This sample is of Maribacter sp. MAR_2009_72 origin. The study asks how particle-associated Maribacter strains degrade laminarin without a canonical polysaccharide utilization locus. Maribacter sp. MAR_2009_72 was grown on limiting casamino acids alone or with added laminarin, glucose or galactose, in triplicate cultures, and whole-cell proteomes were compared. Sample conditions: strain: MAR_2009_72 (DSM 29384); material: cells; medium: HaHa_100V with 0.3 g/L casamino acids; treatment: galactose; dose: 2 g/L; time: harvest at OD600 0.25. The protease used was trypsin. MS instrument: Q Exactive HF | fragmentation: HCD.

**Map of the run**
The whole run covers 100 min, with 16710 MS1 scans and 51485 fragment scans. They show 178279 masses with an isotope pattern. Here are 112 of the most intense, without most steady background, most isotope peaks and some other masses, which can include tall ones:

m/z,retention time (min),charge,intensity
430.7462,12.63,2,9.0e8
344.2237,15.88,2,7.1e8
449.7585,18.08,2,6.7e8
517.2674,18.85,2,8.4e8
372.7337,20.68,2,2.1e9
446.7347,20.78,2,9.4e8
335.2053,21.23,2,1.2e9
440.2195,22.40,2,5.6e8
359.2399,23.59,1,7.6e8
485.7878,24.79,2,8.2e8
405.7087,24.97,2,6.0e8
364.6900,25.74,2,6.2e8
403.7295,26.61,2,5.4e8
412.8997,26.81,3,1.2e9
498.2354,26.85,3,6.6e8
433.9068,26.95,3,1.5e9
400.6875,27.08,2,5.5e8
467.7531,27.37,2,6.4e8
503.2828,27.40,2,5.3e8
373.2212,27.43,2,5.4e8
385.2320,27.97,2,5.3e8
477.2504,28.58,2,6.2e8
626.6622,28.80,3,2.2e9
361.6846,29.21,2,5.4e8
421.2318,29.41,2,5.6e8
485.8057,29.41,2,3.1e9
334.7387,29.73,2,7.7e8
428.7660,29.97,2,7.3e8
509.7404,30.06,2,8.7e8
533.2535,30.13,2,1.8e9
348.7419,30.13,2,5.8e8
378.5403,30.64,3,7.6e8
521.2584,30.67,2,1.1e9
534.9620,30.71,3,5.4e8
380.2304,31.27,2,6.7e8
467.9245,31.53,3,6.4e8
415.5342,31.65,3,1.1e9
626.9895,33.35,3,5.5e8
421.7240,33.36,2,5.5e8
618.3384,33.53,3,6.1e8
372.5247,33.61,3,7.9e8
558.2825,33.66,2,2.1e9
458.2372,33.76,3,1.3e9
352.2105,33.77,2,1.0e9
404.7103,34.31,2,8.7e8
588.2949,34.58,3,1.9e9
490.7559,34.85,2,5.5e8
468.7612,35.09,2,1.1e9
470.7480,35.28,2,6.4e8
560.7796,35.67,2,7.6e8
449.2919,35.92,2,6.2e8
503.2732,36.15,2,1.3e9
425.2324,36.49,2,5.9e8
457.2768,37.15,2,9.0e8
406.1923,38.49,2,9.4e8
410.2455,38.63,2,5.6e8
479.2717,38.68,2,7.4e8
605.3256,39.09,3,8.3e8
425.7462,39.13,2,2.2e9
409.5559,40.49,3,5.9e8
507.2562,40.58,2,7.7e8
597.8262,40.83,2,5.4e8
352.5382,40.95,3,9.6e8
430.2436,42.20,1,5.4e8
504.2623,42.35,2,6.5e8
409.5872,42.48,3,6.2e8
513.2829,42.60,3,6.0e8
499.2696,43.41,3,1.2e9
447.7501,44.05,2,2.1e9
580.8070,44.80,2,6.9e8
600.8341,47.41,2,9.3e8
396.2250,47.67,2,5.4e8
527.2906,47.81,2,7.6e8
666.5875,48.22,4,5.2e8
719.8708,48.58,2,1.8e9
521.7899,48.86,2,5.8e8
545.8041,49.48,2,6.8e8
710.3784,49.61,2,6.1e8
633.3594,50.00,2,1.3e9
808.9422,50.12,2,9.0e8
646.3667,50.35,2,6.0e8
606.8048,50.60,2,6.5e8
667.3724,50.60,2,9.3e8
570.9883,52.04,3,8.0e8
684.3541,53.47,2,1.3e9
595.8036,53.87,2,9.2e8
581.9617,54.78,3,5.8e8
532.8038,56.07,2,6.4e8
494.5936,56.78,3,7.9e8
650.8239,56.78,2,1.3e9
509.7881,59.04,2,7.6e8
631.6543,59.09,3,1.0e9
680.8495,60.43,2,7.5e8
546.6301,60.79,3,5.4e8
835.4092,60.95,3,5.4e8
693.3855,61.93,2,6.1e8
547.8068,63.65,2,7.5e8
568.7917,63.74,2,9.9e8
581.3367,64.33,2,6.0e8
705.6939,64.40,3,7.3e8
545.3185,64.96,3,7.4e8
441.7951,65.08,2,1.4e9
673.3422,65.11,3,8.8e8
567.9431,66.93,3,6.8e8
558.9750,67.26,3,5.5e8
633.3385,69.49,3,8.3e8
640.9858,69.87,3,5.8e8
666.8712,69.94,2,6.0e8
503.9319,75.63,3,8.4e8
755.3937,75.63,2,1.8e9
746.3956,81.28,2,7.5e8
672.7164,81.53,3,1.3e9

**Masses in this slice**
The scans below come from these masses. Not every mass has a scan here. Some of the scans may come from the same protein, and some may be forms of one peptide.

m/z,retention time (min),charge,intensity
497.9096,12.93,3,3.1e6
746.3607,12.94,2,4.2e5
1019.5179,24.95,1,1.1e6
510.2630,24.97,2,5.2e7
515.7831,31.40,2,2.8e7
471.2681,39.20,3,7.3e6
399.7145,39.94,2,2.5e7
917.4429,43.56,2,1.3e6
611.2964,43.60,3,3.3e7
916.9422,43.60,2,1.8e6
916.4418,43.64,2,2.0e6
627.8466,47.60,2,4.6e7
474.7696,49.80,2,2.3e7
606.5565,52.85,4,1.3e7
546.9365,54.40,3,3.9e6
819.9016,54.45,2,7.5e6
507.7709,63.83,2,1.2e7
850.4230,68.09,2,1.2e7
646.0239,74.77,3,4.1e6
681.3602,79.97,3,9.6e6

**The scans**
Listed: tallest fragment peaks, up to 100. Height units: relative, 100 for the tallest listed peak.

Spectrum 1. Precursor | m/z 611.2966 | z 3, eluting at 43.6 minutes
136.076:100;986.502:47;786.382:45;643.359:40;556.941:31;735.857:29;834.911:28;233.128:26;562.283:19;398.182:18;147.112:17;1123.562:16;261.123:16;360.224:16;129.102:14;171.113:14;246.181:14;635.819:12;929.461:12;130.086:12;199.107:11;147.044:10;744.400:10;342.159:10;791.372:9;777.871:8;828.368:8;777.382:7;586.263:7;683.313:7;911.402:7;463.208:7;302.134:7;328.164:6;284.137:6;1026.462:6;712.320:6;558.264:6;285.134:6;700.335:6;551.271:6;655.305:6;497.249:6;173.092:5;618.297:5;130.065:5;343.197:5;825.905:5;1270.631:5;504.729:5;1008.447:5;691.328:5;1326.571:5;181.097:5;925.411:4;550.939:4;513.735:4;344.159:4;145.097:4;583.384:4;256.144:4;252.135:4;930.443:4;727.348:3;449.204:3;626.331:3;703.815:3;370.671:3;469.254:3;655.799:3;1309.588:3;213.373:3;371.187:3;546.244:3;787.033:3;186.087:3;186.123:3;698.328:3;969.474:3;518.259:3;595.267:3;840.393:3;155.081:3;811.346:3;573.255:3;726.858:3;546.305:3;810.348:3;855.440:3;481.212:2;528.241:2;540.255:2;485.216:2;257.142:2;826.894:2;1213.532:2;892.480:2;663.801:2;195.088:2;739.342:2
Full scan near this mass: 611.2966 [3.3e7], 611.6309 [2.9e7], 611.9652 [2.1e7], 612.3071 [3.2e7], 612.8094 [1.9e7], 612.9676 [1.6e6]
Sequence: YPTAEFHGGQTPWNVK
Estimated probability: 99%
Assigned peaks:
y1 147.112
y2 246.181
y3 360.224
y4 546.305
y5 643.359
y6 744.400
y9 986.502
y10 1123.562
y10++ 562.283
y11 1270.631
y11++ 635.819
y12++ 700.335
y13++ 735.857
y14++ 786.382
y15++ 834.911
y15+++ 556.941
b2 261.123
b11++ 595.267
y1-H2O 129.102
y1-NH3 130.086
y3-NH3 343.197
y5-NH3 626.331
y7-NH3 855.440
y9-NH3 969.474
y12-H2O++ 691.328
y13-H2O++ 726.858
y13-NH3++ 727.348
y14-H2O++ 777.382
y14-NH3++ 777.871
y15-H2O++ 825.905
b3-H2O 344.159
b7-H2O 828.368
b11-H2O++ 586.263
a2 233.128
int. TA-CO 145.097
int. TA-H2O 155.081
int. PT-CO 171.113
int. TA 173.092
int. PT-H2O 181.097
int. GQ 186.087
int. HG 195.088
int. PT 199.107
int. PW-CO 256.144
int. PW 284.137
int. FH 285.134
int. TAE 302.134
int. PWN 398.182
int. TAEF 449.204
int. AEFH 485.216
int. PWNV 497.249
int. PTAEFH 683.313
imm(Y) 136.076

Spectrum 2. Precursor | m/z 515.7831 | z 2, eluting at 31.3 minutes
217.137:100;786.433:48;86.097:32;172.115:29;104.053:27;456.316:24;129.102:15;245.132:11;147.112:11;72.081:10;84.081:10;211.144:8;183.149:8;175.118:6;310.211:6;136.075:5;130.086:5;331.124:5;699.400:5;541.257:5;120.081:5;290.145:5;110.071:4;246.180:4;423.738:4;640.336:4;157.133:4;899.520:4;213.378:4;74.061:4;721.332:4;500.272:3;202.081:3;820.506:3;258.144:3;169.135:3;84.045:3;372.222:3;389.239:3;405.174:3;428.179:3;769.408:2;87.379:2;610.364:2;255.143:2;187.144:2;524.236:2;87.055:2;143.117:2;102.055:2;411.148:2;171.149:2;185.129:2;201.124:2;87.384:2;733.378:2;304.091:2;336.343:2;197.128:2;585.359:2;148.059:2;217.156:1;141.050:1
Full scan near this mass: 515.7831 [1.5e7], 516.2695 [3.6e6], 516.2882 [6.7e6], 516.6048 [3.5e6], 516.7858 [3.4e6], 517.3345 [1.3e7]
Sequence: MISNEPLVK
Estimated probability: 99%
Protein: Proline dehydrogenase (SAMN05192545_1558, A0ABY0UE57, Maribacter dokdonensis)
Assigned peaks:
y1 147.112
y2 246.180
y4 456.316
y5 585.359
y6 699.400
y7 786.433
y8 899.520
b2 245.132
y1-H2O 129.102
y1-NH3 130.086
y7-NH3 769.408
a2 217.137
int. PL-CO 183.149
int. IS 201.124
int. SN 202.081
int. PL 211.144
int. PLV 310.211
int. SNE 331.124
int. SNEP 428.179
imm(V) 72.081
imm(E-H2O) 84.045
imm(K-NH3) 84.081
imm(L/I) 86.097
imm(N) 87.055
imm(E) 102.055
imm(M) 104.053

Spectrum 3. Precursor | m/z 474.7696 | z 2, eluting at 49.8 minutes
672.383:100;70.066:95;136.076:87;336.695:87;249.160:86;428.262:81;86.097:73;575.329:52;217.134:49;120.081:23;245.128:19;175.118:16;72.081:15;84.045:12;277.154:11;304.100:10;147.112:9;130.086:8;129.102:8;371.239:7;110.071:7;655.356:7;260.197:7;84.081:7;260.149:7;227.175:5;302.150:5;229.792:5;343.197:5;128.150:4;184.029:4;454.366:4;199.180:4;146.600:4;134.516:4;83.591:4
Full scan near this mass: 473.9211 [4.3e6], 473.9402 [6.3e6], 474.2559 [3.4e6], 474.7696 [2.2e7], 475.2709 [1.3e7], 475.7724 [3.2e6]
Sequence: YLPFGPVR
Estimated probability: 90%
Protein: Proline dehydrogenase (SAMN05192545_1558, A0ABY0UE57, Maribacter dokdonensis)
Assigned peaks:
y1 175.118
y3 371.239
y4 428.262
y5 575.329
y6 672.383
y6++ 336.695
b2 277.154
y6-NH3 655.356
a2 249.160
int. PF-CO 217.134
int. PF 245.128
int. PFG 302.150
imm(P) 70.066
imm(V) 72.081
imm(L/I) 86.097
imm(F) 120.081
imm(Y) 136.076

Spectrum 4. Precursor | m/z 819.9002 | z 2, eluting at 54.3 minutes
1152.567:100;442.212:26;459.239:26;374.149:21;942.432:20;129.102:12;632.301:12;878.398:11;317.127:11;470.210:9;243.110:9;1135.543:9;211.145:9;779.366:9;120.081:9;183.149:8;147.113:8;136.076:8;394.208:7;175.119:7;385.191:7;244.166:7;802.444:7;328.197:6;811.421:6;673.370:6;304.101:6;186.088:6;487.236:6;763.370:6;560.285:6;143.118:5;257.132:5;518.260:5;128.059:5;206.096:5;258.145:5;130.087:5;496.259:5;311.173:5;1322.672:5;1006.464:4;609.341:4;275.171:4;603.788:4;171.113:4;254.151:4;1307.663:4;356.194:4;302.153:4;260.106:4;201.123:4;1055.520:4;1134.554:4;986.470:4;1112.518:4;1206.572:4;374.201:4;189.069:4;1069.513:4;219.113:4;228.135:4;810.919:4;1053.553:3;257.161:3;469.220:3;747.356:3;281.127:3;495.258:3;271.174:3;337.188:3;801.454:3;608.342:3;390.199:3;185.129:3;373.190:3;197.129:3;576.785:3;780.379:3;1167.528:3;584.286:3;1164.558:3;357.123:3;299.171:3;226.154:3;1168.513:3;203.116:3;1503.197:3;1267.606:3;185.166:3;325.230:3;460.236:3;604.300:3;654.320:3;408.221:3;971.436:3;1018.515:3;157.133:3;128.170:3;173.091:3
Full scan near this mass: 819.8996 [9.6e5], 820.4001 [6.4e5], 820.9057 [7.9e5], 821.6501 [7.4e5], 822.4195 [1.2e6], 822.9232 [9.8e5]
Sequence: MGQGIPIYFNQDQK
Estimated probability: 99%
Assigned peaks:
y1 147.113
y2 275.171
y3 390.199
y4 518.260
y5 632.301
y6 779.366
y7 942.432
y8 1055.520
y9 1152.567
y9++ 576.785
y11 1322.672
b2 189.069
b3 317.127
b4 374.149
b5 487.236
b6 584.286
y1-H2O 129.102
y1-NH3 130.087
y2-H2O 257.161
y2-NH3 258.145
y9-H2O 1134.554
y9-NH3 1135.543
b4-NH3 357.123
b5-H2O 469.220
b5-NH3 470.210
a5 459.239
int. GI-CO 143.118
int. GI 171.113
int. IP-CO 183.149
int. GQ 186.088
int. IP 211.145
int. NQ 243.110
int. QGI 299.171
int. GQGI 356.194
imm(F) 120.081
imm(Y) 136.076

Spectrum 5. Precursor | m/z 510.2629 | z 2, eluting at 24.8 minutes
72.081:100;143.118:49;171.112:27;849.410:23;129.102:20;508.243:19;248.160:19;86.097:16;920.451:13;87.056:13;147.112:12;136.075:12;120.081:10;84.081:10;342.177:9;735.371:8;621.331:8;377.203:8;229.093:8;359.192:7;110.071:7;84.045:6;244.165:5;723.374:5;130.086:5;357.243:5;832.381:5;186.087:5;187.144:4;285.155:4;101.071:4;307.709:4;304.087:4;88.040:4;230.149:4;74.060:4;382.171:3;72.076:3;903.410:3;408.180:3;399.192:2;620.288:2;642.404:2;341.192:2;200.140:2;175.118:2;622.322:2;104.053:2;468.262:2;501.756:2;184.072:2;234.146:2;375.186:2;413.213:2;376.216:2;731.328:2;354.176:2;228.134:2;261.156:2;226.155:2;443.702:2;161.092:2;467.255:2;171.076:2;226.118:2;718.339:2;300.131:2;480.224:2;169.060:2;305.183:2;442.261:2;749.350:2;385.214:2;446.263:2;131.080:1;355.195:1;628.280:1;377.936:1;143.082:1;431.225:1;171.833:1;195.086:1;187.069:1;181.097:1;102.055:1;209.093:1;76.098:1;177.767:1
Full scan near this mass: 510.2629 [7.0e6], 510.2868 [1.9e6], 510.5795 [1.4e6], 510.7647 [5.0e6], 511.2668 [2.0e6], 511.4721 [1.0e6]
Sequence: VANNLMETK
Estimated probability: 99%
Assigned peaks:
y1 147.112
y2 248.160
y3 377.203
y4 508.243
y5 621.331
y6 735.371
y7 849.410
y8 920.451
b2 171.112
b3 285.155
y1-H2O 129.102
y1-NH3 130.086
y2-H2O 230.149
y3-H2O 359.192
y6-NH3 718.339
y7-NH3 832.381
b4-NH3 382.171
a2 143.118
int. AN 186.087
int. NL-CO 200.140
int. NL 228.134
int. NN 229.093
int. ANN 300.131
int. NNL 342.177
int. ANNL 413.213
imm(V) 72.081
imm(T) 74.060
imm(E-H2O) 84.045
imm(K-NH3) 84.081
imm(L/I) 86.097
imm(N) 87.056
imm(E) 102.055
imm(M) 104.053

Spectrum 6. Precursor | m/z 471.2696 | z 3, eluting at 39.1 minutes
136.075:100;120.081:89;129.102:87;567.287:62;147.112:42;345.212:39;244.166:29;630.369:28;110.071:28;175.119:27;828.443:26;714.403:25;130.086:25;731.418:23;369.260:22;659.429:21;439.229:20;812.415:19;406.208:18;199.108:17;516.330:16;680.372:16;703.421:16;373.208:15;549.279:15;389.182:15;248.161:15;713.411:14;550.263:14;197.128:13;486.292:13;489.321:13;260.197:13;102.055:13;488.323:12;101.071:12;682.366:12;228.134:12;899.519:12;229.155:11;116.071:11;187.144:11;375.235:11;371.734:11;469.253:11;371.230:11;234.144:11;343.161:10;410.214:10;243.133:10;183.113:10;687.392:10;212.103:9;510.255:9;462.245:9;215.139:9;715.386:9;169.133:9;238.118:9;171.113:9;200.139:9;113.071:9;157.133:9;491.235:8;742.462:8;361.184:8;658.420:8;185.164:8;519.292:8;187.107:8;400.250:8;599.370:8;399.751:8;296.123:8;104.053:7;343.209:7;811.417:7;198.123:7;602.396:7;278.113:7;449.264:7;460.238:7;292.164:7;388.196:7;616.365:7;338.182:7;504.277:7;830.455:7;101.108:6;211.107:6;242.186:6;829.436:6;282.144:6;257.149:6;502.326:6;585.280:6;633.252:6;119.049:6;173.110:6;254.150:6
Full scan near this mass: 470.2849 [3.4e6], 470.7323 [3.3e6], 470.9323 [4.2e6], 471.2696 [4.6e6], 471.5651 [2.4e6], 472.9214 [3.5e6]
Sequence: RIVFNTLQTYR picked at isotope +1
Estimated probability: 99%
Protein: Proline dehydrogenase (SAMN05192545_1558, A0ABY0UE57, Maribacter dokdonensis)
Assigned peaks:
y1 175.119
y2 338.182
y3 439.229
y4 567.287
y5 680.372
b3 369.260
b4 516.330
b5 630.369
b6 731.418
y4-H2O 549.279
y4-NH3 550.263
b6-H2O 713.411
a6 703.421
int. VFN 361.184
imm(Q) 101.071
imm(F) 120.081
imm(Y) 136.075

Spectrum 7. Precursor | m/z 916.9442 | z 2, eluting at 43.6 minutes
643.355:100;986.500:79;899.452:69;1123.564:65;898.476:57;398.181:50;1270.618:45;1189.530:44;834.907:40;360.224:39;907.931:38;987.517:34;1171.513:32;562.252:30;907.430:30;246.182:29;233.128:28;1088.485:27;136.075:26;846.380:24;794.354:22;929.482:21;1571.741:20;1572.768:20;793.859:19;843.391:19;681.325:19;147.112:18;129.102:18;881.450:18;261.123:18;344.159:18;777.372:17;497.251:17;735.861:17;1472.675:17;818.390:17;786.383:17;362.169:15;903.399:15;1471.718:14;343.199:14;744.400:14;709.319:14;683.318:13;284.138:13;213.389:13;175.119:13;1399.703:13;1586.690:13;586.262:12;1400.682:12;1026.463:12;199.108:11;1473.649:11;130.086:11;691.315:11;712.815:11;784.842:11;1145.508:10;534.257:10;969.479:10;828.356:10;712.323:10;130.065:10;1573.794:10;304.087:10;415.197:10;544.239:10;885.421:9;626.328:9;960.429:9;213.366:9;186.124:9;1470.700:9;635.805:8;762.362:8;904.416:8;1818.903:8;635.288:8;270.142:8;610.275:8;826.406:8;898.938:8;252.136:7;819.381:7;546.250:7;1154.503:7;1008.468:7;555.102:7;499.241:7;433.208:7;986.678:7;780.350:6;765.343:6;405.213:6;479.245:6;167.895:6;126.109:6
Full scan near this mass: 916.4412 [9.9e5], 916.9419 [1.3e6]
Sequence: YPTAEFHGGQTPWNVK picked at isotope +1
Estimated probability: 99%
Assigned peaks:
y1 147.112
y2 246.182
y3 360.224
y5 643.355
y6 744.400
y8 929.482
y9 986.500
y10 1123.564
y11 1270.618
y12 1399.703
y13 1470.700
y13++ 735.861
y14 1571.741
y14++ 786.383
y15++ 834.907
b2 261.123
b3 362.169
b4 433.208
b5 562.252
b6 709.319
b7 846.380
b8 903.399
b9 960.429
b10 1088.485
b11 1189.530
b13 1472.675
b14 1586.690
b14++ 793.859
b15++ 843.391
y1-H2O 129.102
y1-NH3 130.086
y3-NH3 343.199
y5-NH3 626.328
y9-NH3 969.479
y14-H2O++ 777.372
y15-NH3++ 826.406
b3-H2O 344.159
b4-H2O 415.197
b5-H2O 544.239
b6-H2O 691.315
b7-H2O 828.356
b11-H2O 1171.513
b11-H2O++ 586.262
b12-NH3++ 635.288
b14-H2O++ 784.842
a2 233.128
a4 405.213
a5 534.257
a6 681.325
prec-H2O++ 907.430
prec-NH3++ 907.931
int. PT 199.108
int. PTA-H2O 252.136
int. PTA 270.142
int. PW 284.138
int. PWN 398.181
int. PWNV 497.251
int. PTAEFH 683.318
imm(Y) 136.075
b14++ iso1 794.354

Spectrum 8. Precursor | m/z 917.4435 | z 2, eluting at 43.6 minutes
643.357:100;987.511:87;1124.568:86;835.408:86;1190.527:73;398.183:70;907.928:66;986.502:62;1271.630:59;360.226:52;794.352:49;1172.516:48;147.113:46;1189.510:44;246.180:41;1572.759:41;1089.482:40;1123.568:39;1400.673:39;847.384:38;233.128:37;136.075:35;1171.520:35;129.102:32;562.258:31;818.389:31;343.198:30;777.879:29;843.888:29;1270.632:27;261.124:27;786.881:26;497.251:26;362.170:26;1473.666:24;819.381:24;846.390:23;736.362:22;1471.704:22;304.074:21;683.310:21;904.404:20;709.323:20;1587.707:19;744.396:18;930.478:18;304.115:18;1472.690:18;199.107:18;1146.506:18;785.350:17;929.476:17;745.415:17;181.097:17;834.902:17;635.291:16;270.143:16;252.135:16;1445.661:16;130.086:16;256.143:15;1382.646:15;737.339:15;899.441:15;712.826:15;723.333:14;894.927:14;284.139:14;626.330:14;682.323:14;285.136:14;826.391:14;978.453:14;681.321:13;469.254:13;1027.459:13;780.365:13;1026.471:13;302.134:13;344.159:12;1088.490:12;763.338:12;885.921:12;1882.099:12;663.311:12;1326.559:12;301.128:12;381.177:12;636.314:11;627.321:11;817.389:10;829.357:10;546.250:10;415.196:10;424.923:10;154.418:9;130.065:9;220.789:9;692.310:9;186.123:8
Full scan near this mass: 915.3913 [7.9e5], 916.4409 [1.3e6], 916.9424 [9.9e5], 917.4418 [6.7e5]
Sequence: YPTAEFHGGQTPWNVK picked at isotope +2
Estimated probability: 98%
Assigned peaks:
y1 147.113
y2 246.180
y3 360.226
y5 643.357
y6 744.396
y8 929.476
y9 986.502
y10 1123.568
y11 1270.632
y15++ 834.902
b2 261.124
b3 362.170
b5 562.258
b6 709.323
b7 846.390
b10 1088.490
b11 1189.510
y1-H2O 129.102
y1-NH3 130.086
y3-NH3 343.198
y5-NH3 626.330
y12-NH3 1382.646
y14-NH3++ 777.879
y15-NH3++ 826.391
b3-H2O 344.159
b4-H2O 415.196
b11-H2O 1171.520
b11-NH3 1172.516
b12-NH3++ 635.291
b14-NH3++ 785.350
a2 233.128
a6 681.321
a7 818.389
prec-NH3++ 907.928
int. PTA-H2O 252.135
int. PTA 270.143
int. TAE 302.134
int. PWN 398.183
int. PWNV 497.251
int. PTAEFH 683.310
imm(Y) 136.075
a6 iso1 682.323
y15++ iso1 835.408
y8 iso1 930.478
y9 iso1 987.511
y10 iso1 1124.568
y11 iso1 1271.630

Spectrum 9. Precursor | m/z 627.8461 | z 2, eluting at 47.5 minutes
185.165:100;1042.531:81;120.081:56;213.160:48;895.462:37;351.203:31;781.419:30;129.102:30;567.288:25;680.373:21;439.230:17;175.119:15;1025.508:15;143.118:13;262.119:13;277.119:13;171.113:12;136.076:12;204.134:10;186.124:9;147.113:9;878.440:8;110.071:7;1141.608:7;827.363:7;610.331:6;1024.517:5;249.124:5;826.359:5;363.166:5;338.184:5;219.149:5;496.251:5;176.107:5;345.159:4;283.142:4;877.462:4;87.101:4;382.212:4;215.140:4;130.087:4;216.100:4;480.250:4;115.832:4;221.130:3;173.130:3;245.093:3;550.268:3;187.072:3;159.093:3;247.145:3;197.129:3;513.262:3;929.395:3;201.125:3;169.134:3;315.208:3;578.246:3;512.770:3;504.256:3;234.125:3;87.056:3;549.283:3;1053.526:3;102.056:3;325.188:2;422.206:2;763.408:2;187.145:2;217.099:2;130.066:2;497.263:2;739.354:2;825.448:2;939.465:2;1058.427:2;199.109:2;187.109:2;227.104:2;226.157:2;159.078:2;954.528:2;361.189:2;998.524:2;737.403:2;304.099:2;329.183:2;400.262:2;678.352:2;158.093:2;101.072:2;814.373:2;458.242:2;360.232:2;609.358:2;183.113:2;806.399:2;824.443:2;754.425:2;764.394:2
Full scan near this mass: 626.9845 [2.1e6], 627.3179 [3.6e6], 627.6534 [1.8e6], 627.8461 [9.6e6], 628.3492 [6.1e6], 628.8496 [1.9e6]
Sequence: IVFNTLQTYR
Estimated probability: 99%
Protein: Proline dehydrogenase (SAMN05192545_1558, A0ABY0UE57, Maribacter dokdonensis)
Assigned peaks:
y1 175.119
y2 338.184
y3 439.230
y4 567.288
y5 680.373
y6 781.419
y7 895.462
y8 1042.531
y9 1141.608
b2 213.160
b3 360.232
y1-NH3 158.093
y3-NH3 422.206
y4-H2O 549.283
y6-H2O 763.408
y6-NH3 764.394
y6-H2O++ 382.212
y7-NH3 878.440
y8-H2O 1024.517
y8-NH3 1025.508
a2 185.165
int. TL-CO 187.145
int. TL-H2O 197.129
int. TL 215.140
int. NT 216.100
int. VF-CO 219.149
int. FN-CO 234.125
int. VF 247.145
int. FN 262.119
int. NTL 329.183
int. VFN 361.189
int. FNT 363.166
imm(N) 87.056
imm(Q) 101.072
imm(F) 120.081
imm(Y) 136.076

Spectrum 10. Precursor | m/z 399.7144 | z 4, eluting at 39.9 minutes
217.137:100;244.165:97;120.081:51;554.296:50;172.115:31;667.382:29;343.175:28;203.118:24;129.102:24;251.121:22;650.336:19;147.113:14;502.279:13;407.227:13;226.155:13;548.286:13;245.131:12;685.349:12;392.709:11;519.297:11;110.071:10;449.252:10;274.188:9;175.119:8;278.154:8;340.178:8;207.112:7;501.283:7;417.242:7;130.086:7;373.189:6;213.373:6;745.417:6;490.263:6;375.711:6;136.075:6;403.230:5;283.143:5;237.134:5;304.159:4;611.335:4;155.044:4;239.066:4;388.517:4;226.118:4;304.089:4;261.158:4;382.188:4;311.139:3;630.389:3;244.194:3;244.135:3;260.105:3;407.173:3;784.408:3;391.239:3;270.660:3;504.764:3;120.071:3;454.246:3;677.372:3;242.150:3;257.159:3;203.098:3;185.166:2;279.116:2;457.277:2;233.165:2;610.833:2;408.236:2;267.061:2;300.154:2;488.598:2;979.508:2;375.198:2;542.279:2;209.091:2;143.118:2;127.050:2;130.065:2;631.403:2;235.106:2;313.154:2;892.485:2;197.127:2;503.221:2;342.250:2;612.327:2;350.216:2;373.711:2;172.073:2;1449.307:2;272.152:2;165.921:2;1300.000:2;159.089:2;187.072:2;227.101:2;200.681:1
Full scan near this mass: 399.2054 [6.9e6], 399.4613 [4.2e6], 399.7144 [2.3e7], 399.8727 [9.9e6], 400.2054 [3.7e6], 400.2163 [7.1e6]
Sequence: unidentified

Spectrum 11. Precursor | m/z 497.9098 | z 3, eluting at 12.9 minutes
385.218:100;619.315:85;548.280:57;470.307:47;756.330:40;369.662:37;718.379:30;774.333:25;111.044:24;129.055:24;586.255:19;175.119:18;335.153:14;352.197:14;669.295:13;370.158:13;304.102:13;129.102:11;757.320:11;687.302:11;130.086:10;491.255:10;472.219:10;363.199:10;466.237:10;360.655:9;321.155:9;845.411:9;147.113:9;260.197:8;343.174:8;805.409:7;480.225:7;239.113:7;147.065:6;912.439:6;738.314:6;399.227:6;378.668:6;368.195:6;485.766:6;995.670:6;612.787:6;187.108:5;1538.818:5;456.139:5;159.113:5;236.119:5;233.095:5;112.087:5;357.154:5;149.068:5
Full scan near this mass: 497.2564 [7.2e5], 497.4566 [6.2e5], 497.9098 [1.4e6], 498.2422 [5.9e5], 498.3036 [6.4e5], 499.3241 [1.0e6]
Sequence: RADENTSVAGQTSR
Estimated probability: 99%
Protein: Proline dehydrogenase (SAMN05192545_1558, A0ABY0UE57, Maribacter dokdonensis)
Assigned peaks:
y1 175.119
y3 363.199
y4 491.255
y5 548.280
y6 619.315
y7 718.379
y8 805.409
b3 343.174
b4 472.219
b5 586.255
b6 687.302
b7 774.333
b6-H2O 669.295
b6-H2O++ 335.153
b7-H2O 756.330
b7-NH3 757.320
b7-H2O++ 378.668
int. SV-CO 159.113
int. SV 187.108
imm(R-NH3) 112.087

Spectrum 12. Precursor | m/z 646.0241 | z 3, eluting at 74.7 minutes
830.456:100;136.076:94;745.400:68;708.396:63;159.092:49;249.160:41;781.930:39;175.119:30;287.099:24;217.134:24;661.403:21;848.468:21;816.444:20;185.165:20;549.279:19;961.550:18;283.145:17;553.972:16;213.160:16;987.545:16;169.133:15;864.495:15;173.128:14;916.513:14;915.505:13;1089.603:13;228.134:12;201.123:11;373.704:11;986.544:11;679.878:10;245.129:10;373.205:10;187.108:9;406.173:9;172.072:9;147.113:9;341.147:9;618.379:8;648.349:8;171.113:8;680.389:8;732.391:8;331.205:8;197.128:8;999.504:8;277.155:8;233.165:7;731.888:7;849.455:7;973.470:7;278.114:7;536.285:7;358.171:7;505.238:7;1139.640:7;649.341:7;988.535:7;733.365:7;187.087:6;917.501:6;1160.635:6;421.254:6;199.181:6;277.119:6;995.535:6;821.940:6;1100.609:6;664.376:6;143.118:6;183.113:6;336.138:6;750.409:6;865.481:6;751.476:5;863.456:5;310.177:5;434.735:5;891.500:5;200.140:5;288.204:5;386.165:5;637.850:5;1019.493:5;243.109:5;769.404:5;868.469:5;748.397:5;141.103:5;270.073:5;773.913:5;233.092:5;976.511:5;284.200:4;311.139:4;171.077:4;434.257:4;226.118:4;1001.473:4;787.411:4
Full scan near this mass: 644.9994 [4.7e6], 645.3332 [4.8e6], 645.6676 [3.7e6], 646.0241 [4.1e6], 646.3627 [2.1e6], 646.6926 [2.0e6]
Relative to scan 3, this peptide measures about 987.53 Da heavier. Recurring here: scan 3's b2 and y1. Shifted by that mass, divided by the ion's charge: scan 3's y6++ to 830.456 (y14++ here).
Sequence: YLPFGPVRDVMPYLIR
Estimated probability: 99%
Protein: Proline dehydrogenase (SAMN05192545_1558, A0ABY0UE57, Maribacter dokdonensis)
Assigned peaks:
y1 175.119
y2 288.204
y5 661.403
y5++ 331.205
y11++ 679.878
y12++ 708.396
y13++ 781.930
y14++ 830.456
y14+++ 553.972
b2 277.155
y8-H2O 988.535
y14-NH3++ 821.940
a2 249.160
imm(Y) 136.076

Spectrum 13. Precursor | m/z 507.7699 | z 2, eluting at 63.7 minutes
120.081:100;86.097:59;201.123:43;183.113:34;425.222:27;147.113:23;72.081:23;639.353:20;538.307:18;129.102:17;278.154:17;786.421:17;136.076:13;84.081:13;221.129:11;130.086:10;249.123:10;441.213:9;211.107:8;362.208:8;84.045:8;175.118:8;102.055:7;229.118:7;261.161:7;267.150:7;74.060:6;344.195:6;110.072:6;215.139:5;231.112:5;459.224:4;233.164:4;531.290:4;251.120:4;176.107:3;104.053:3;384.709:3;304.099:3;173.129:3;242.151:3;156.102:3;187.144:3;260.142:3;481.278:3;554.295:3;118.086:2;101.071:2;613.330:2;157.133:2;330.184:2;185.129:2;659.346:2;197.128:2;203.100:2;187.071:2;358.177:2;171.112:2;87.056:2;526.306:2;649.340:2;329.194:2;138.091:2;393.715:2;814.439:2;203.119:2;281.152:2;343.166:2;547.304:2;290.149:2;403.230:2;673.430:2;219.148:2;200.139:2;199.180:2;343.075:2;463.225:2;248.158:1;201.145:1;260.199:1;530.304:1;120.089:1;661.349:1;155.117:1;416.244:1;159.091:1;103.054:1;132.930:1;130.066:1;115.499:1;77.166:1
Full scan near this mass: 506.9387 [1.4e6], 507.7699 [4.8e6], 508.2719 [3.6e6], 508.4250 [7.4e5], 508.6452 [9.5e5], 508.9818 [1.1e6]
Sequence: EVFTIFMK
Estimated probability: 99%
Assigned peaks:
y1 147.113
y2 278.154
y3 425.222
y4 538.307
y5 639.353
y6 786.421
y6++ 393.715
b2 229.118
y1-H2O 129.102
y1-NH3 130.086
y2-H2O 260.142
y6-H2O++ 384.709
b2-H2O 211.107
b3-H2O 358.177
b4-H2O 459.224
a1 102.055
a2 201.123
int. TI-CO 187.144
int. TI-H2O 197.128
int. TI 215.139
int. FT-CO 221.129
int. FT-H2O 231.112
int. IF-CO 233.164
int. FT 249.123
int. IF 261.161
int. FTI-H2O 344.195
int. FTI 362.208
imm(V) 72.081
imm(T) 74.060
imm(E-H2O) 84.045
imm(K-NH3) 84.081
imm(L/I) 86.097
imm(M) 104.053
imm(F) 120.081

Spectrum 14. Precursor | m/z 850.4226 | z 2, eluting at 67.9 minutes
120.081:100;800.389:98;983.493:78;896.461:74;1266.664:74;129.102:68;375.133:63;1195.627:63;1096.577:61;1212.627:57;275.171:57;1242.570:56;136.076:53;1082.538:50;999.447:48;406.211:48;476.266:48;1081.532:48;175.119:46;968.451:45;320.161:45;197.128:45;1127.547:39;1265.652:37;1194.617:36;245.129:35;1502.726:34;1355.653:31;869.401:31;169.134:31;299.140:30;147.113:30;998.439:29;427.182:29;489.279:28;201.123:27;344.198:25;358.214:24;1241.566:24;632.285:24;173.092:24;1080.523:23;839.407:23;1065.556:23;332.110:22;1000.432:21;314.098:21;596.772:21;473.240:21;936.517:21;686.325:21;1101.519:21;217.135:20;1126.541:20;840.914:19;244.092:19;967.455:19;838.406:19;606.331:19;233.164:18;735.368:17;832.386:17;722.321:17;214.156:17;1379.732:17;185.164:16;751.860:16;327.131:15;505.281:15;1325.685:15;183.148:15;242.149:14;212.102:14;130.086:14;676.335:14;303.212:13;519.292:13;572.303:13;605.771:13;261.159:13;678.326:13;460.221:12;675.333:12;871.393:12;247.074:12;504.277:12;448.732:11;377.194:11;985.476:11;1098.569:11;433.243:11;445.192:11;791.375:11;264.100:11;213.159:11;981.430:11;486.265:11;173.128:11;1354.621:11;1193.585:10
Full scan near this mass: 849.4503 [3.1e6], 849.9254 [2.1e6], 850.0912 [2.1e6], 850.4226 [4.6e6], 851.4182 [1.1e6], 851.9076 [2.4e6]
Sequence: MDQIFENTATAFALK
Estimated probability: 90%
Protein: Proline dehydrogenase (SAMN05192545_1558, A0ABY0UE57, Maribacter dokdonensis)
Assigned peaks:
y1 147.113
y9 936.517
y10 1065.556
y11 1212.627
b2 247.074
b3 375.133
y1-H2O 129.102
y1-NH3 130.086
y11-H2O 1194.617
imm(F) 120.081
Likely co-fragmented peptide: TAFIALLEYADGEKR, 2+, precursor 848.95. Ions: b2 173.092, y1 175.119, y2 303.212, b3 320.161, b4 433.243, y4 489.279, y7 838.406

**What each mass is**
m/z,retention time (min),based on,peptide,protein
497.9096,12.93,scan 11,RADENTSVAGQTSR,Proline dehydrogenase (A0ABY0UE57)
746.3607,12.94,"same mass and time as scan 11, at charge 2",RADENTSVAGQTSR,Proline dehydrogenase (A0ABY0UE57)
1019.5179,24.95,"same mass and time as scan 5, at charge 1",VANNLMETK,-
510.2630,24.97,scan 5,VANNLMETK,-
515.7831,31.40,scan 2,MISNEPLVK,Proline dehydrogenase (A0ABY0UE57)
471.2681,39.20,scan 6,RIVFNTLQTYR picked at isotope +1,Proline dehydrogenase (A0ABY0UE57)
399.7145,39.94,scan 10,unassigned,-
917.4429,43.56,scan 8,YPTAEFHGGQTPWNVK picked at isotope +2,-
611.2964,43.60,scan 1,YPTAEFHGGQTPWNVK,-
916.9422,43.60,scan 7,YPTAEFHGGQTPWNVK picked at isotope +1,-
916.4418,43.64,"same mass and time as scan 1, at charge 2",YPTAEFHGGQTPWNVK,-
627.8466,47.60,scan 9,IVFNTLQTYR,Proline dehydrogenase (A0ABY0UE57)
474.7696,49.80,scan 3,YLPFGPVR,Proline dehydrogenase (A0ABY0UE57)
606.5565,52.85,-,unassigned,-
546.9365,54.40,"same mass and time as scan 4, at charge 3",MGQGIPIYFNQDQK,-
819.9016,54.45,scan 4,MGQGIPIYFNQDQK,-
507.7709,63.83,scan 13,EVFTIFMK,-
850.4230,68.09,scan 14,MDQIFENTATAFALK,Proline dehydrogenase (A0ABY0UE57)
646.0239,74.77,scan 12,YLPFGPVRDVMPYLIR,Proline dehydrogenase (A0ABY0UE57)
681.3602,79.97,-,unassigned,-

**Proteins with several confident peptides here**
- Scans 2, 3, 6, 9, 11, 12 and 14: 7 peptides of Proline dehydrogenase (SAMN05192545_1558, A0ABY0UE57, Maribacter dokdonensis). These scans cover residues 1-15, 29-37, 206-216 and 345-374 of its 388 residues.